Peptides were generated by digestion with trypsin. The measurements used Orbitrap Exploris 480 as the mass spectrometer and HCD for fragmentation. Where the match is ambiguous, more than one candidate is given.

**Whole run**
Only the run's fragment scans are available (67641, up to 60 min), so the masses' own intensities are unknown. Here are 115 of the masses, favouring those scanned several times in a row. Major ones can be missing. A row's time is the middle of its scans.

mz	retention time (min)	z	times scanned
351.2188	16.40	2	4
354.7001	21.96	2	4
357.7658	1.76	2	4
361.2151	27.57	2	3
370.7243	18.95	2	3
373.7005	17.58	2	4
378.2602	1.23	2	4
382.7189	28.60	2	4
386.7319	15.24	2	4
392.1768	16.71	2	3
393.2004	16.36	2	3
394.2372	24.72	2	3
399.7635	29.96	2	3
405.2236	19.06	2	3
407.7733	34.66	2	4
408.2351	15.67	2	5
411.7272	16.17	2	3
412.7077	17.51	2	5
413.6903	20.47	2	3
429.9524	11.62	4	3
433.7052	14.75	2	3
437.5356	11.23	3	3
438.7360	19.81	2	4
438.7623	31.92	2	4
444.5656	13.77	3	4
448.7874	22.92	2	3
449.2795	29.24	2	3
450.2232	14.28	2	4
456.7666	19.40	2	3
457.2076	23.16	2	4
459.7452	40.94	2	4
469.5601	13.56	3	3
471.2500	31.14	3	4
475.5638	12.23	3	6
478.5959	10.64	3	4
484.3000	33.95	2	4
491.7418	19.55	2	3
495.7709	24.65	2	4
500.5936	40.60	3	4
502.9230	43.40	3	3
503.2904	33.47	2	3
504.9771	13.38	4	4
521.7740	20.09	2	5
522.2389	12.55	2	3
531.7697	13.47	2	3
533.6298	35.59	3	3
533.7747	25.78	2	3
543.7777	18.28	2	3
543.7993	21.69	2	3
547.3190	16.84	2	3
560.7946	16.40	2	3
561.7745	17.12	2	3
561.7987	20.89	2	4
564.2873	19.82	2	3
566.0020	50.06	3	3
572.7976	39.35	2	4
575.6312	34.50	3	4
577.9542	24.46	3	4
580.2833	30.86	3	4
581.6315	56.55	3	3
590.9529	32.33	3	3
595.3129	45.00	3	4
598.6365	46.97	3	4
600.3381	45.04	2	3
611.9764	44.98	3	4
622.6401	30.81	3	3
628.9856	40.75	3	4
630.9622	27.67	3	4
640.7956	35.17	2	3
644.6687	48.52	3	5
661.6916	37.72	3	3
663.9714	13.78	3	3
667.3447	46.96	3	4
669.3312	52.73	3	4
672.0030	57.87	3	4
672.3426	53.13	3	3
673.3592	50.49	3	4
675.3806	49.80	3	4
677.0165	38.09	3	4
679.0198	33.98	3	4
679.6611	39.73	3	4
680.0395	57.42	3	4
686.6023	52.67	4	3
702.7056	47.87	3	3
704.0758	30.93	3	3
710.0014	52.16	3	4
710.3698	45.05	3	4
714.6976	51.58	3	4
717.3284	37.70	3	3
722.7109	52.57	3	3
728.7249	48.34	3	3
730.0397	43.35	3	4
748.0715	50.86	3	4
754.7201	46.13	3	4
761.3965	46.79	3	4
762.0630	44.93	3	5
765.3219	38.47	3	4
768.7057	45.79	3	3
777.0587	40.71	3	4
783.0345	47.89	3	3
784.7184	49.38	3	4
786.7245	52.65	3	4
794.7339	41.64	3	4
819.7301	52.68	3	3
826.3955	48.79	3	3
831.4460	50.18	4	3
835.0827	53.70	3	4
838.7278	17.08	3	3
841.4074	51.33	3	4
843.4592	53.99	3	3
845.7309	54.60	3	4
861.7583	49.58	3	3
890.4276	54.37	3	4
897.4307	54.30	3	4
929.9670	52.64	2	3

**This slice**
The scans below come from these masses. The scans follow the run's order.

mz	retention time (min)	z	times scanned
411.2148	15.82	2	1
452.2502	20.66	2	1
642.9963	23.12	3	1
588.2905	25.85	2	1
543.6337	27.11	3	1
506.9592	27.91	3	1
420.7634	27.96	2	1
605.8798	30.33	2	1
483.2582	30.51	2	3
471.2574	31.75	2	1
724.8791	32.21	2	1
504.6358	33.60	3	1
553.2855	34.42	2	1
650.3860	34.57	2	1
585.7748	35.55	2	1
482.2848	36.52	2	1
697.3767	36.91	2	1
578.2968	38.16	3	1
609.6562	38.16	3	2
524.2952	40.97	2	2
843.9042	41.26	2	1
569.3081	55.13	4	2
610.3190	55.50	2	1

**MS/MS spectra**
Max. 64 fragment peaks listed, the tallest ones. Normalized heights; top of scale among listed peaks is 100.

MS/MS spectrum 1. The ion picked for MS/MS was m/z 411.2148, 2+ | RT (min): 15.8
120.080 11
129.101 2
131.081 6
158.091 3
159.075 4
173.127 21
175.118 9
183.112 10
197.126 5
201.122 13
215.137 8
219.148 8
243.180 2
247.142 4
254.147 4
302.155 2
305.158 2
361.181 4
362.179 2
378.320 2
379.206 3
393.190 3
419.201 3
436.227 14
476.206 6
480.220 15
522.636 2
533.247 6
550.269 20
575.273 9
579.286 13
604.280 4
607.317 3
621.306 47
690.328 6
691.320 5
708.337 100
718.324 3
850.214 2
Fragment ions: Imm-F at 120.080; SA-CO internal at 131.081; y1-NH3 at 158.091; SA internal at 159.075; a2 at 173.127; y1 at 175.118; b2-H2O at 183.112; b2 at 201.122; b3-H2O at 254.147; y2-NH3 at 305.158; y3-NH3 at 362.179; y3 at 379.206; y4-NH3 at 419.201; y4 at 436.227; y5-NH3 at 533.247; y5 at 550.269; y6-NH3 at 604.280; y6 at 621.306; y7-H2O at 690.328; y7 at 708.337
Proposed sequence: ISANGGFR
Probability: 98%

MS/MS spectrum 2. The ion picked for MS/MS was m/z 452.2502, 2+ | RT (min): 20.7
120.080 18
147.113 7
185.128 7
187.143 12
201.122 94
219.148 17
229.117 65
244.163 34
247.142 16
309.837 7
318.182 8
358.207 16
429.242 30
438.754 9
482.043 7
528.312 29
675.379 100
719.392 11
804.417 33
Fragment ions: Imm-F at 120.080; y1 at 147.113; a2 at 201.122; FV-CO internal at 219.148; b2 at 229.117; y2 at 244.163; FV internal at 247.142; FVA internal at 318.182; y3 at 358.207; y4 at 429.242; y5 at 528.312; y6 at 675.379; y7 at 804.417
Proposed sequence: VEFVANPK
Probability: 99%

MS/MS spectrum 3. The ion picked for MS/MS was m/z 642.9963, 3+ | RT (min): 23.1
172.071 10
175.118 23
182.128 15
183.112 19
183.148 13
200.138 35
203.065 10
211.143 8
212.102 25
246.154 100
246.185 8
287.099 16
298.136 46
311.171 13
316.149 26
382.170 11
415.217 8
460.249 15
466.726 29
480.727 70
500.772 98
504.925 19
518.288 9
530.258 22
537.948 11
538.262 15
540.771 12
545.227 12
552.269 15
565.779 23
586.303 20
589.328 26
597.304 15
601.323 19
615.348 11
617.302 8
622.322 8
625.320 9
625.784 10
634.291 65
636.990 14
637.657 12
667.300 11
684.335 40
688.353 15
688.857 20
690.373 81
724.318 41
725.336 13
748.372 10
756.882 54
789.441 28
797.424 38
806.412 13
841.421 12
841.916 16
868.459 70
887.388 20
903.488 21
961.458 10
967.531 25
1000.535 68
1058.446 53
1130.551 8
Fragment ions: y1 at 175.118; b2 at 203.065; y2 at 246.154; b3-H2O at 298.136; b3 at 316.149; b4 at 415.217; y4 at 460.249; b9²⁺ at 480.727; b10²⁺ at 530.258; y15³⁺ at 537.948; b5 at 552.269; b11²⁺ at 565.779; y5 at 597.304; y11²⁺ at 601.323; b12²⁺ at 622.322; prec-H2O³⁺ at 636.990; y6 at 684.335; y13²⁺ at 688.353; y13²⁺ isotope at 688.857; y14-NH3²⁺ at 748.372; y14²⁺ at 756.882; y7 at 797.424; y15²⁺ at 806.412; b16²⁺ at 841.421; b16²⁺ isotope at 841.916; y8 at 868.459; y9 at 967.531; b11 at 1130.551
Proposed sequence: DSLVHSSPHVALSHVDAR
Probability: 99%
Another precursor seems to contribute: DGNPNVTAEITR [z=2] - b3 at 287.099; y4 at 518.288; y5 at 589.328; y6 at 690.373; y7 at 789.441; y8 at 903.488; y9 at 1000.535

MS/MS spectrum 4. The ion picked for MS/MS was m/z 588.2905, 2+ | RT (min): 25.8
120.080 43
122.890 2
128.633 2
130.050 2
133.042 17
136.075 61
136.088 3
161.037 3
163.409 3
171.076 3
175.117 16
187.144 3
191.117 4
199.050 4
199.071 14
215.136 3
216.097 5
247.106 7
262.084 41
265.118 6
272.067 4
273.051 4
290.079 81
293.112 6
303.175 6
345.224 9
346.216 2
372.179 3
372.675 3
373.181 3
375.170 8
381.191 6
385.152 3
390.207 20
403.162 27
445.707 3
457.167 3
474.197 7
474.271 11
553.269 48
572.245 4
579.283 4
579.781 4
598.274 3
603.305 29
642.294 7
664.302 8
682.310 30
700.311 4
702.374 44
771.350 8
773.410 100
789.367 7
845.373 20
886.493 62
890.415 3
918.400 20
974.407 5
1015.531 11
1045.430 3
Fragment ions: a1 at 133.042; y1 at 175.117; a2 at 262.084; b2-H2O at 272.067; b2 at 290.079; y3 at 345.224; a3 at 375.170; b3-H2O at 385.152; b3 at 403.162; b4 at 474.197; prec-H2O²⁺ at 579.283; prec-H2O²⁺ isotope at 579.781; y5 at 603.305; y6 at 702.374; y7 at 773.410; y8 at 886.493; y9 at 1015.531
Proposed sequence: C(cam)EIAVEEAVR
Probability: 99%

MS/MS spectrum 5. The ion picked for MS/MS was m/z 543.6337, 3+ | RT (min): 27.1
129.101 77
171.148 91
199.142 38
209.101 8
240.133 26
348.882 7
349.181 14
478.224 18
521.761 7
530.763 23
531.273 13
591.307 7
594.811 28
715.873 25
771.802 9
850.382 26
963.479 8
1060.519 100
Fragment ions: a2 at 171.148; b2 at 199.142; y3 at 349.181; y4 at 478.224; y10-H2O²⁺ at 521.761; y10²⁺ at 530.763; y5 at 591.307; y11²⁺ at 594.811; y13²⁺ at 715.873; y8 at 850.382; y10 at 1060.519
Proposed sequence: VVLEKPIGSDLESSR
Probability: 99%

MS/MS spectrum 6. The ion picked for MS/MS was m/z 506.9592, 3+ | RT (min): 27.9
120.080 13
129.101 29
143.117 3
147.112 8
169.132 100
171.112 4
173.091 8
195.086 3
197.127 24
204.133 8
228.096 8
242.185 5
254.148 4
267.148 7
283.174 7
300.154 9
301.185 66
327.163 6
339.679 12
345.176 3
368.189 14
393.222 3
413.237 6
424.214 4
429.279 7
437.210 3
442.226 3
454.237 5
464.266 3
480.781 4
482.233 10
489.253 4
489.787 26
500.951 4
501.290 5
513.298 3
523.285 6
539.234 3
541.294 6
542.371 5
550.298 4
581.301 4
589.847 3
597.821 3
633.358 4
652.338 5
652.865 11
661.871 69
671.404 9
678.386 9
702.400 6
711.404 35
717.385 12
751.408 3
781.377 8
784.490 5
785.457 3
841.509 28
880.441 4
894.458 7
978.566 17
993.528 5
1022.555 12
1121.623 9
Fragment ions: y1-H2O at 129.101; GI-CO internal at 143.117; y1 at 147.112; a2 at 169.132; GI internal at 171.112; HG internal at 195.086; b2 at 197.127; y2 at 204.133; LK internal at 242.185; b3 at 254.148; y3-H2O at 283.174; GIE internal at 300.154; y3 at 301.185; b7²⁺ at 339.679; VGST internal at 345.176; b8²⁺ at 368.189; GIEL internal at 413.237; b5-H2O at 424.214; y4 at 429.279; HGIE internal at 437.210; b5 at 442.226; y9-H2O²⁺ at 480.781; b10²⁺ at 489.253; y9²⁺ at 489.787; prec-H2O³⁺ at 500.951; prec-H2O³⁺ isotope at 501.290; a6 at 513.298; b6-H2O at 523.285; b6 at 541.294; y11²⁺ at 589.847; y12²⁺ at 633.358; y13-H2O²⁺ at 652.865; y13²⁺ at 661.871; y6 at 671.404; y14-H2O²⁺ at 702.400; y14²⁺ at 711.404; y7 at 784.490; y8 at 841.509; y9 at 978.566
Proposed sequence: PVGSTVHGIELKPGK
Probability: 99%

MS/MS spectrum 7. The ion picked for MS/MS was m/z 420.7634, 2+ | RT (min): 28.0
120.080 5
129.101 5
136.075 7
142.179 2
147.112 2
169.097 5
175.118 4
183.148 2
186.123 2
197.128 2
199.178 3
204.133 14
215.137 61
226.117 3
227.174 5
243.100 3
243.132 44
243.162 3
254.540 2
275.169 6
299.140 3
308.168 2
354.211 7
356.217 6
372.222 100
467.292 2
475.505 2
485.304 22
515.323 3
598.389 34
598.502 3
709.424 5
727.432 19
Fragment ions: y1-H2O at 129.101; y1 at 147.112; PA internal at 169.097; y2-H2O at 186.123; IL-CO internal at 199.178; y2 at 204.133; a2 at 215.137; PAG internal at 226.117; IL internal at 227.174; b2 at 243.132; y3 at 275.169; y4-H2O at 354.211; b3 at 356.217; y4 at 372.222; y5 at 485.304; y6 at 598.389; y7-H2O at 709.424; y7 at 727.432
Proposed sequence: LEILPAGK
Probability: 99%

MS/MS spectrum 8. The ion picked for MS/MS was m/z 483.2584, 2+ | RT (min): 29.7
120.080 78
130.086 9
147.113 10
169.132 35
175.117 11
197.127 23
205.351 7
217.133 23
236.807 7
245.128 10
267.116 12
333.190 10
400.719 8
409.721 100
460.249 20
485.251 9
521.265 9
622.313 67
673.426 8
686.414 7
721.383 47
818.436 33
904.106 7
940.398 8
Fragment ions: Imm-F at 120.080; y1-NH3 at 130.086; y1 at 147.113; PV-CO internal at 169.132; PV internal at 197.127; a2 at 217.133; b2 at 245.128; y2 at 333.190; y7-H2O²⁺ at 400.719; y7²⁺ at 409.721; y4 at 521.265; y5 at 622.313; y6 at 721.383; y7 at 818.436
Proposed sequence: FPVTSTWK
Probability: 99%

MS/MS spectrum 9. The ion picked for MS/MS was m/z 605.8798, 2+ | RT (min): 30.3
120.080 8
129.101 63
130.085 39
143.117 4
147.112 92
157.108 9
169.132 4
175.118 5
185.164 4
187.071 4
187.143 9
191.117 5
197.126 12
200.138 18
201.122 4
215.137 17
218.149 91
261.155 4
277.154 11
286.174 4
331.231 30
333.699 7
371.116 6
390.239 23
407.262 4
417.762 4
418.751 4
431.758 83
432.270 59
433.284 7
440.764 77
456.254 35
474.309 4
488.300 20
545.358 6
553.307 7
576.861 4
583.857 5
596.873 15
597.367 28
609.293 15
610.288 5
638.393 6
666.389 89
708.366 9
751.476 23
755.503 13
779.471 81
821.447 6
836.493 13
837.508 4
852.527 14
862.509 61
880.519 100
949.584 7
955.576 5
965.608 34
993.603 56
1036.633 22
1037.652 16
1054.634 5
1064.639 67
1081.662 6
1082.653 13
Fragment ions: y1-H2O at 129.101; y1-NH3 at 130.085; y1 at 147.112; IT-CO internal at 187.143; IT-H2O internal at 197.126; y2-H2O at 200.138; y2-NH3 at 201.122; IT internal at 215.137; y2 at 218.149; b5²⁺ at 277.154; TLA internal at 286.174; y3 at 331.231; b6²⁺ at 333.699; b7²⁺ at 390.239; b8-H2O²⁺ at 431.758; b8²⁺ at 440.764; b4 at 456.254; b9-H2O²⁺ at 488.300; y5 at 545.358; b5 at 553.307; prec-H2O²⁺ at 596.873; prec-NH3²⁺ at 597.367; a6 at 638.393; b6 at 666.389; a7 at 751.476; y7 at 755.503; b7 at 779.471; a8 at 852.527; b8-H2O at 862.509; b8 at 880.519; y9 at 955.576; a9 at 965.608; b9 at 993.603; y10-H2O at 1036.633; y10 at 1054.634; b10 at 1064.639
Proposed sequence: RVAEPLITLAK
Probability: 99%

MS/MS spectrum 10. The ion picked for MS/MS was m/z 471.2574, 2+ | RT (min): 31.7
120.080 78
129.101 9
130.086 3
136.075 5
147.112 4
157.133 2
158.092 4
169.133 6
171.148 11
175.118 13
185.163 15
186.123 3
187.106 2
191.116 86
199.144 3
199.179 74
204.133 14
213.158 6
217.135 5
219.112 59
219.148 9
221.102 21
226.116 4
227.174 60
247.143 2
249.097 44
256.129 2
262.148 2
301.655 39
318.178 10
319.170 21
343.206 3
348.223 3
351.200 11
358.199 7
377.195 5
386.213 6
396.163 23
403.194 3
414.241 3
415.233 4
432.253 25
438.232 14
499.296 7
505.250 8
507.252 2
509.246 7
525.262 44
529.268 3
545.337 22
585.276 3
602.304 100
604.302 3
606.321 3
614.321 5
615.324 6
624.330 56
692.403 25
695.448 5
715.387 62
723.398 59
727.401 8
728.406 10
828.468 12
Fragment ions: Imm-F at 120.080; y1-H2O at 129.101; y1-NH3 at 130.086; y1 at 147.112; y2-H2O at 186.123; y2-NH3 at 187.106; a2 at 191.116; y2 at 204.133; b2 at 219.112; b3 at 318.178; y3 at 351.200; y4 at 438.232; y5-H2O at 507.252; y5 at 525.262; y6-H2O at 606.321; y6 at 624.330; y7 at 723.398
Proposed sequence: AFVVSSFGK
Probability: 99%

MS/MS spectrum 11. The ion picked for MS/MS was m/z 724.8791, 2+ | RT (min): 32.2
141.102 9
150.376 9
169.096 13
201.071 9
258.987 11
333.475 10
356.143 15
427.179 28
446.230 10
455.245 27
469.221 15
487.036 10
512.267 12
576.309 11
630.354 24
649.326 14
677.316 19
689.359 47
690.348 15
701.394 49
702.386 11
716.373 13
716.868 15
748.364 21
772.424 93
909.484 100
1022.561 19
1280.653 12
Fragment ions: a2 at 141.102; b2 at 169.096; PEE internal at 356.143; b4 at 427.179; y4 at 446.230; y9²⁺ at 455.245; y11²⁺ at 576.309; y6 at 630.354; a6 at 649.326; b6 at 677.316; y13²⁺ at 689.359; y7 at 701.394; b7 at 748.364; y8 at 772.424; y9 at 909.484; y10 at 1022.561; y12 at 1280.653
Proposed sequence: APEELHAAALEAAR
Probability: 99%

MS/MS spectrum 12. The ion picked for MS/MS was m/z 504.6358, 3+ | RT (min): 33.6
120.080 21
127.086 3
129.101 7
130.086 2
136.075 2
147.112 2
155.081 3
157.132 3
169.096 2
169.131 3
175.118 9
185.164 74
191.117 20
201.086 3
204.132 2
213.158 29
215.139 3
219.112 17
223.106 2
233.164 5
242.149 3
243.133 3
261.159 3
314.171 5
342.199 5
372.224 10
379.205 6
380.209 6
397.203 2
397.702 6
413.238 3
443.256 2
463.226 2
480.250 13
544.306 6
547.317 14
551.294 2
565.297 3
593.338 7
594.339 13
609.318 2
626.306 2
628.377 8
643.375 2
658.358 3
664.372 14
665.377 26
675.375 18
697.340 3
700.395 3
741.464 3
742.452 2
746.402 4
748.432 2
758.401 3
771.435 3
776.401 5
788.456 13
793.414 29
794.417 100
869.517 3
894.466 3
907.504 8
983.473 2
Fragment ions: Imm-F at 120.080; y1-H2O at 129.101; y1-NH3 at 130.086; y1 at 147.112; y2 at 204.132; y4 at 372.224; y5 at 443.256; y6 at 544.306; y13²⁺ at 594.339; b6 at 628.377; y7 at 643.375; y8 at 700.395; b7 at 741.464; y9 at 771.435; b9 at 869.517
Proposed sequence: KPVVGFIAGVTAPAGK
Probability: 90%
Another precursor seems to contribute: VIEAITGFR [z=2] - y1 at 175.118; b2 at 213.158; b3 at 342.199; y3 at 379.205; b4 at 413.238; y4 at 480.250; y5 at 593.338; y6 at 664.372; y7 at 793.414

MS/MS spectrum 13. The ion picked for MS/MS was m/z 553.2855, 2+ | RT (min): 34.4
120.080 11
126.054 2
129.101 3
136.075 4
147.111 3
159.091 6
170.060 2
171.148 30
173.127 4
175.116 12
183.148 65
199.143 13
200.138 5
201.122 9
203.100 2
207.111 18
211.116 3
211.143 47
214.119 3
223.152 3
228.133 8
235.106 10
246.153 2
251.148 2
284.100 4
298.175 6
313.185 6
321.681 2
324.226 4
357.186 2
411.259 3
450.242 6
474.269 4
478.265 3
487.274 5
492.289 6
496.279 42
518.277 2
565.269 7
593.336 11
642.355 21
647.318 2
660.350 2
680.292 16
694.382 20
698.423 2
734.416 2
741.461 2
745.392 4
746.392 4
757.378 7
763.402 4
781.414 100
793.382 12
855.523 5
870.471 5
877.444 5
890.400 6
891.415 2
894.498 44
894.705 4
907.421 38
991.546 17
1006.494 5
Fragment ions: Imm-F at 120.080; a2 at 171.148; y1 at 175.116; b2 at 199.143; b3 at 313.185; y4 at 450.242; y5 at 565.269; y6 at 680.292; y7 at 793.382; y8-NH3 at 890.400; y8 at 907.421; y9 at 1006.494
Proposed sequence: VVNLDDAFGR
Probability: 99%
Another precursor seems to contribute: LPISTTFVAR [z=2] - b2 at 211.143; y2 at 246.153; b3 at 324.226; b4 at 411.259; y4 at 492.289; y5 at 593.336; y6 at 694.382; y7 at 781.414; y8 at 894.498; y9 at 991.546

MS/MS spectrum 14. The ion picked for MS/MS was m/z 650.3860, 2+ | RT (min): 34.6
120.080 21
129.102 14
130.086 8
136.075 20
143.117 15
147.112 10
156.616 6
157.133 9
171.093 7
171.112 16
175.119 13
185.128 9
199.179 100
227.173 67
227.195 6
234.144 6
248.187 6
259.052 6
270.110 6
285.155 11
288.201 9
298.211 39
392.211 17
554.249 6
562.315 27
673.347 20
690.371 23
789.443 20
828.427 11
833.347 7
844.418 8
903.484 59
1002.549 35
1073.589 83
Fragment ions: y1-H2O at 129.102; y1-NH3 at 130.086; AV-CO internal at 143.117; y1 at 147.112; IA-CO internal at 157.133; AV internal at 171.112; IA internal at 185.128; a2 at 199.179; b2 at 227.173; y2 at 234.144; AVN internal at 285.155; b3 at 298.211; y4 at 392.211; y6 at 562.315; y7-NH3 at 673.347; y7 at 690.371; y8 at 789.443; y9 at 903.484; y10 at 1002.549; y11 at 1073.589
Proposed sequence: IIAVNVQGITGSK
Probability: 99%

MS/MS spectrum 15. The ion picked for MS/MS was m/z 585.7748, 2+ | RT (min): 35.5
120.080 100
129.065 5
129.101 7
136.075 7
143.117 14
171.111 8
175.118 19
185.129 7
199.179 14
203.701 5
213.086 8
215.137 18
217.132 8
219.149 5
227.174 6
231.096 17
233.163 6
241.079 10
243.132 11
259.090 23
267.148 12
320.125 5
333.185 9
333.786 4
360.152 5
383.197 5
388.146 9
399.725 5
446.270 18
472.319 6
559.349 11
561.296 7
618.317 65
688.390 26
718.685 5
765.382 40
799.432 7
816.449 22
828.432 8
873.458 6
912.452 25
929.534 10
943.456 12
Fragment ions: Imm-F at 120.080; y1 at 175.118; a2 at 231.096; b2-H2O at 241.079; b2 at 259.090; y3 at 333.185; y7²⁺ at 383.197; b3-H2O at 388.146; y4 at 446.270; y5 at 561.296; y6 at 618.317; y7 at 765.382; y8 at 912.452
Proposed sequence: EEFFGDISAR
Probability: 99%
Another precursor seems to contribute: ELLQESALIR [z=2] - b2 at 243.132; y4 at 472.319; y5 at 559.349; y6 at 688.390; y7 at 816.449; y8 at 929.534

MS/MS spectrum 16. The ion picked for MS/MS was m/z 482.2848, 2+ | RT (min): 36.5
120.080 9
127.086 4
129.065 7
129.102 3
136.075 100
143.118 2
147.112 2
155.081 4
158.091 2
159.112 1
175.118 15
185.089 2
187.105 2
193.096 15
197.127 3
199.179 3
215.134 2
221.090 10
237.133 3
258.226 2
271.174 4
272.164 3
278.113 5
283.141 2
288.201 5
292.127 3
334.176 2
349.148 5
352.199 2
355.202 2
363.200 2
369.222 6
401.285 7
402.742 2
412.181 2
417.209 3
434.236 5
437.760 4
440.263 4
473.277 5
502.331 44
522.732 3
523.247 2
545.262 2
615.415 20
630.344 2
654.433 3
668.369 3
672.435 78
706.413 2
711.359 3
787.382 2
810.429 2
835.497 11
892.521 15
Fragment ions: b2 at 129.065; Imm-Y at 136.075; y1-NH3 at 158.091; y1 at 175.118; GY-CO internal at 193.096; GY internal at 221.090; y2-NH3 at 271.174; GYG internal at 278.113; y2 at 288.201; b3 at 292.127; YGL internal at 334.176; b4 at 349.148; y3 at 401.285; y8-H2O²⁺ at 437.760; prec-H2O²⁺ at 473.277; y4 at 502.331; y5 at 615.415; y6 at 672.435; y7 at 835.497; y8 at 892.521
Proposed sequence: AGYGLTLLR
Probability: 99%

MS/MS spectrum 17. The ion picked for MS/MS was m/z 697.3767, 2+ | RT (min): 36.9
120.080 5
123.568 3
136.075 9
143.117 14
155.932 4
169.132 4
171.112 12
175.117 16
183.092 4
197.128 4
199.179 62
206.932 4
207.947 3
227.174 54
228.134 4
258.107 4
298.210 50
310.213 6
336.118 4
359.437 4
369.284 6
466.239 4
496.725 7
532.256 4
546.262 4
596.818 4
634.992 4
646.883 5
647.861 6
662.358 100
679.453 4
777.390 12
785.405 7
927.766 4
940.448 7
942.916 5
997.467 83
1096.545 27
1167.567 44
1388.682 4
Fragment ions: Imm-Y at 136.075; AV-CO internal at 143.117; PV-CO internal at 169.132; AV internal at 171.112; y1 at 175.117; PV internal at 197.128; a2 at 199.179; b2 at 227.174; AVG internal at 228.134; b3 at 298.210; GYD internal at 336.118; y4 at 466.239; y6 at 662.358; y7 at 777.390; y8 at 940.448; y9 at 997.467; y10 at 1096.545; y11 at 1167.567
Proposed sequence: LIAVGYDPVYGAR
Probability: 99%

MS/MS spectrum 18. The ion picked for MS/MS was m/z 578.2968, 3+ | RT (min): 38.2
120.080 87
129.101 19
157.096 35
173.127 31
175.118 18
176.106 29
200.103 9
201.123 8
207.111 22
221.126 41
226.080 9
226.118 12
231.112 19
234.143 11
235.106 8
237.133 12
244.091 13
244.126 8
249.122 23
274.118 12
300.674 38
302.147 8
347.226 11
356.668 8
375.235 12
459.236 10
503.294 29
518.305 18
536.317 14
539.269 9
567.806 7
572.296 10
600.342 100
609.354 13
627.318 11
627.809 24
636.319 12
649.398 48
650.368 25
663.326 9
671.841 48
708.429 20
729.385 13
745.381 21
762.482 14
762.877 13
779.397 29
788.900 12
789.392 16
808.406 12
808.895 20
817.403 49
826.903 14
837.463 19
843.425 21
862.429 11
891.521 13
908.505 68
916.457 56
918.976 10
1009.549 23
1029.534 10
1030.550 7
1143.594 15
Fragment ions: Imm-F at 120.080; a2 at 129.101; b2 at 157.096; SL-CO internal at 173.127; y1 at 175.118; AQ internal at 200.103; SL internal at 201.123; SF-CO internal at 207.111; b3-H2O at 226.118; SF internal at 235.106; b3 at 244.126; y3 at 375.235; y4 at 503.294; y9²⁺ at 572.296; y10-H2O²⁺ at 627.318; y10-NH3²⁺ at 627.809; y10²⁺ at 636.319; y5 at 650.368; y11-NH3²⁺ at 663.326; y11²⁺ at 671.841; y12²⁺ at 745.381; y6 at 779.397; y13²⁺ at 788.900; y14-H2O²⁺ at 808.406; y14-NH3²⁺ at 808.895; y14²⁺ at 817.403; y7 at 916.457; y8 at 1029.534; y9 at 1143.594
Proposed sequence: VGSFAQNIHEFQSLR
Probability: 99%
Another precursor seems to contribute: FTAEVYVLSK [z=2] - y2 at 234.143; b2 at 249.122; y3 at 347.226; y5 at 609.354; y6 at 708.429; y7 at 837.463; y8 at 908.505; y9 at 1009.549

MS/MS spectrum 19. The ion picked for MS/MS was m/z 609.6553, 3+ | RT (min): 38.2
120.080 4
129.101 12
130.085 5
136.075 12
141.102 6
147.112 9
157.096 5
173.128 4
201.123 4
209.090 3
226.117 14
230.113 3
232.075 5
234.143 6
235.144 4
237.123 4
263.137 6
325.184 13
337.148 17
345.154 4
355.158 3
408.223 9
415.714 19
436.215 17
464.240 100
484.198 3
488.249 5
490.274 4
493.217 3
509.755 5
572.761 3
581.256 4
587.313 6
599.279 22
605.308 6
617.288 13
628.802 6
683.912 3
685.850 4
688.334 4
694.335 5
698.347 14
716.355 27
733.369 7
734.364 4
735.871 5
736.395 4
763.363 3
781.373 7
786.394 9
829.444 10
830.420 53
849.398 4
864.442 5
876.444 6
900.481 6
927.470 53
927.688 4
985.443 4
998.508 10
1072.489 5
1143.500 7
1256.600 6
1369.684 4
Fragment ions: a2 at 129.101; b2 at 157.096; y4 at 490.274; y5 at 605.308; y11²⁺ at 628.802; y6 at 733.369; y13²⁺ at 735.871; y14²⁺ at 786.394; y16²⁺ at 864.442; y8 at 985.443; y9 at 1072.489; y10 at 1143.500; y11 at 1256.600; y12 at 1369.684
Proposed sequence: VGVTTLIASHDQDLMAR
Probability: 90%

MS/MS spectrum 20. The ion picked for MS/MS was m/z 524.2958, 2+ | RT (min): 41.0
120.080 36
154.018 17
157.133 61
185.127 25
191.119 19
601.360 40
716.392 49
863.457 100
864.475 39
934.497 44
Fragment ions: Imm-F at 120.080; a2 at 157.133; b2 at 185.127; y5 at 601.360; y6 at 716.392; y7 at 863.457; y8 at 934.497
Proposed sequence: IAFDVDVIR
Probability: 99%

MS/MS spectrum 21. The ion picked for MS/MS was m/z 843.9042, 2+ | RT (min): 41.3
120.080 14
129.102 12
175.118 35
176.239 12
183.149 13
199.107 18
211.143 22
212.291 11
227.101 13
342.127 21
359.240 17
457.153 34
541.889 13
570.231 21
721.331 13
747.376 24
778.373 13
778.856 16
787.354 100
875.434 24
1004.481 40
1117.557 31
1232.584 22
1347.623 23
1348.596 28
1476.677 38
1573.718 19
Fragment ions: y1 at 175.118; a2 at 183.149; PE-CO internal at 199.107; b2 at 211.143; PE internal at 227.101; PED internal at 342.127; y3 at 359.240; PEDD internal at 457.153; b5 at 570.231; y6 at 747.376; y13-NH3²⁺ at 778.856; y13²⁺ at 787.354; y7 at 875.434; y8 at 1004.481; y9 at 1117.557; y10 at 1232.584; y11 at 1347.623; y12 at 1476.677; y13 at 1573.718
Proposed sequence: IPEDDLEQQMEALR
Probability: 99%

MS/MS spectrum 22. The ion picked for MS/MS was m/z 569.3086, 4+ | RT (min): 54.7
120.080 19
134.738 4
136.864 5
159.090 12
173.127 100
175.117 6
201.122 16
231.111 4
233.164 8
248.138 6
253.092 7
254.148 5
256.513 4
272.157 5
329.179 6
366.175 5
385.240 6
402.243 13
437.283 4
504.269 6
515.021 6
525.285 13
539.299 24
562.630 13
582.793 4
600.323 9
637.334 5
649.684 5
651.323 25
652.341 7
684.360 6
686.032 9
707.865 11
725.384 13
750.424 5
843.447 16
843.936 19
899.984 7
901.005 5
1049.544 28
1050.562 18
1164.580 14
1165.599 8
Fragment ions: Imm-F at 120.080; Imm-W at 159.090; a2 at 173.127; y1 at 175.117; b2 at 201.122; HD internal at 253.092; LGT-H2O internal at 254.148; LGT internal at 272.157; b3 at 329.179; LHD internal at 366.175; LGTL internal at 385.240; y3 at 402.243; y8²⁺ at 525.285; y4 at 539.299; y14³⁺ at 562.630; y9²⁺ at 582.793; y15³⁺ at 600.323; y10²⁺ at 651.323; y11²⁺ at 707.865; y5 at 725.384; y14²⁺ at 843.447; y15²⁺ at 899.984; y8 at 1049.544; b18²⁺ at 1050.562; y9 at 1164.580
Proposed sequence: SLQFLGTLLHDPNLWHLNR
Probability: 99%

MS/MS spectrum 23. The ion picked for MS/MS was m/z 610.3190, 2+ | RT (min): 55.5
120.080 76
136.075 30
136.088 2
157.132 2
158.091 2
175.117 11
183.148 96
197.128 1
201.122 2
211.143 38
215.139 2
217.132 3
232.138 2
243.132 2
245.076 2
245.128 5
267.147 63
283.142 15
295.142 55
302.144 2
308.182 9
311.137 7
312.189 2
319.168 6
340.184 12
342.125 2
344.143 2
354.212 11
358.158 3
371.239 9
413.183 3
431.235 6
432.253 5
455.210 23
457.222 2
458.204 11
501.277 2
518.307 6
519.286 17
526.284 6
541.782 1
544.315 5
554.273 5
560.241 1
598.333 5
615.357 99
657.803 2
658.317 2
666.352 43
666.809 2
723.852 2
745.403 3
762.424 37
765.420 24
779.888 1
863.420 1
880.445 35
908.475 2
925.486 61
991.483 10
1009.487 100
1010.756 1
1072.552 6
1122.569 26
Fragment ions: Imm-F at 120.080; Imm-Y at 136.075; y1-NH3 at 158.091; y1 at 175.117; PV internal at 197.128; FP-CO internal at 217.132; FP internal at 245.128; a2 at 267.147; FY-CO internal at 283.142; b2 at 295.142; y5²⁺ at 308.182; FY internal at 311.137; y3-NH3 at 354.212; y3 at 371.239; b3 at 458.204; y4-NH3 at 501.277; y4 at 518.307; y5-NH3 at 598.333; y5 at 615.357; y6-NH3 at 745.403; y6 at 762.424; y7 at 925.486; y8 at 1072.552
Proposed sequence: FFYFPFPVR
Probability: 99%

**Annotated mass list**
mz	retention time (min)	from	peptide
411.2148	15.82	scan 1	ISANGGFR
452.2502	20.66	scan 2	VEFVANPK
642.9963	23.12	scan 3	DSLVHSSPHVALSHVDAR
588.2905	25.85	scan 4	C(cam)EIAVEEAVR
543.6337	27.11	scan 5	VVLEKPIGSDLESSR
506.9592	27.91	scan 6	PVGSTVHGIELKPGK
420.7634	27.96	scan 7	LEILPAGK
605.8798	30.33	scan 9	RVAEPLITLAK
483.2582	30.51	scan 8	FPVTSTWK
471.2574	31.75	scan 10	AFVVSSFGK
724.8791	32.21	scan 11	APEELHAAALEAAR
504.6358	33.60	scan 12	KPVVGFIAGVTAPAGK
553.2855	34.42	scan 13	VVNLDDAFGR
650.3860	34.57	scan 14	IIAVNVQGITGSK
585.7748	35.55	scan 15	EEFFGDISAR
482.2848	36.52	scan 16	AGYGLTLLR
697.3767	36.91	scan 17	LIAVGYDPVYGAR
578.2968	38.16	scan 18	VGSFAQNIHEFQSLR
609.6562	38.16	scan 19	VGVTTLIASHDQDLMAR
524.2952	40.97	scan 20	IAFDVDVIR
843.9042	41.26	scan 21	IPEDDLEQQMEALR
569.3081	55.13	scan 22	SLQFLGTLLHDPNLWHLNR
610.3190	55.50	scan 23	FFYFPFPVR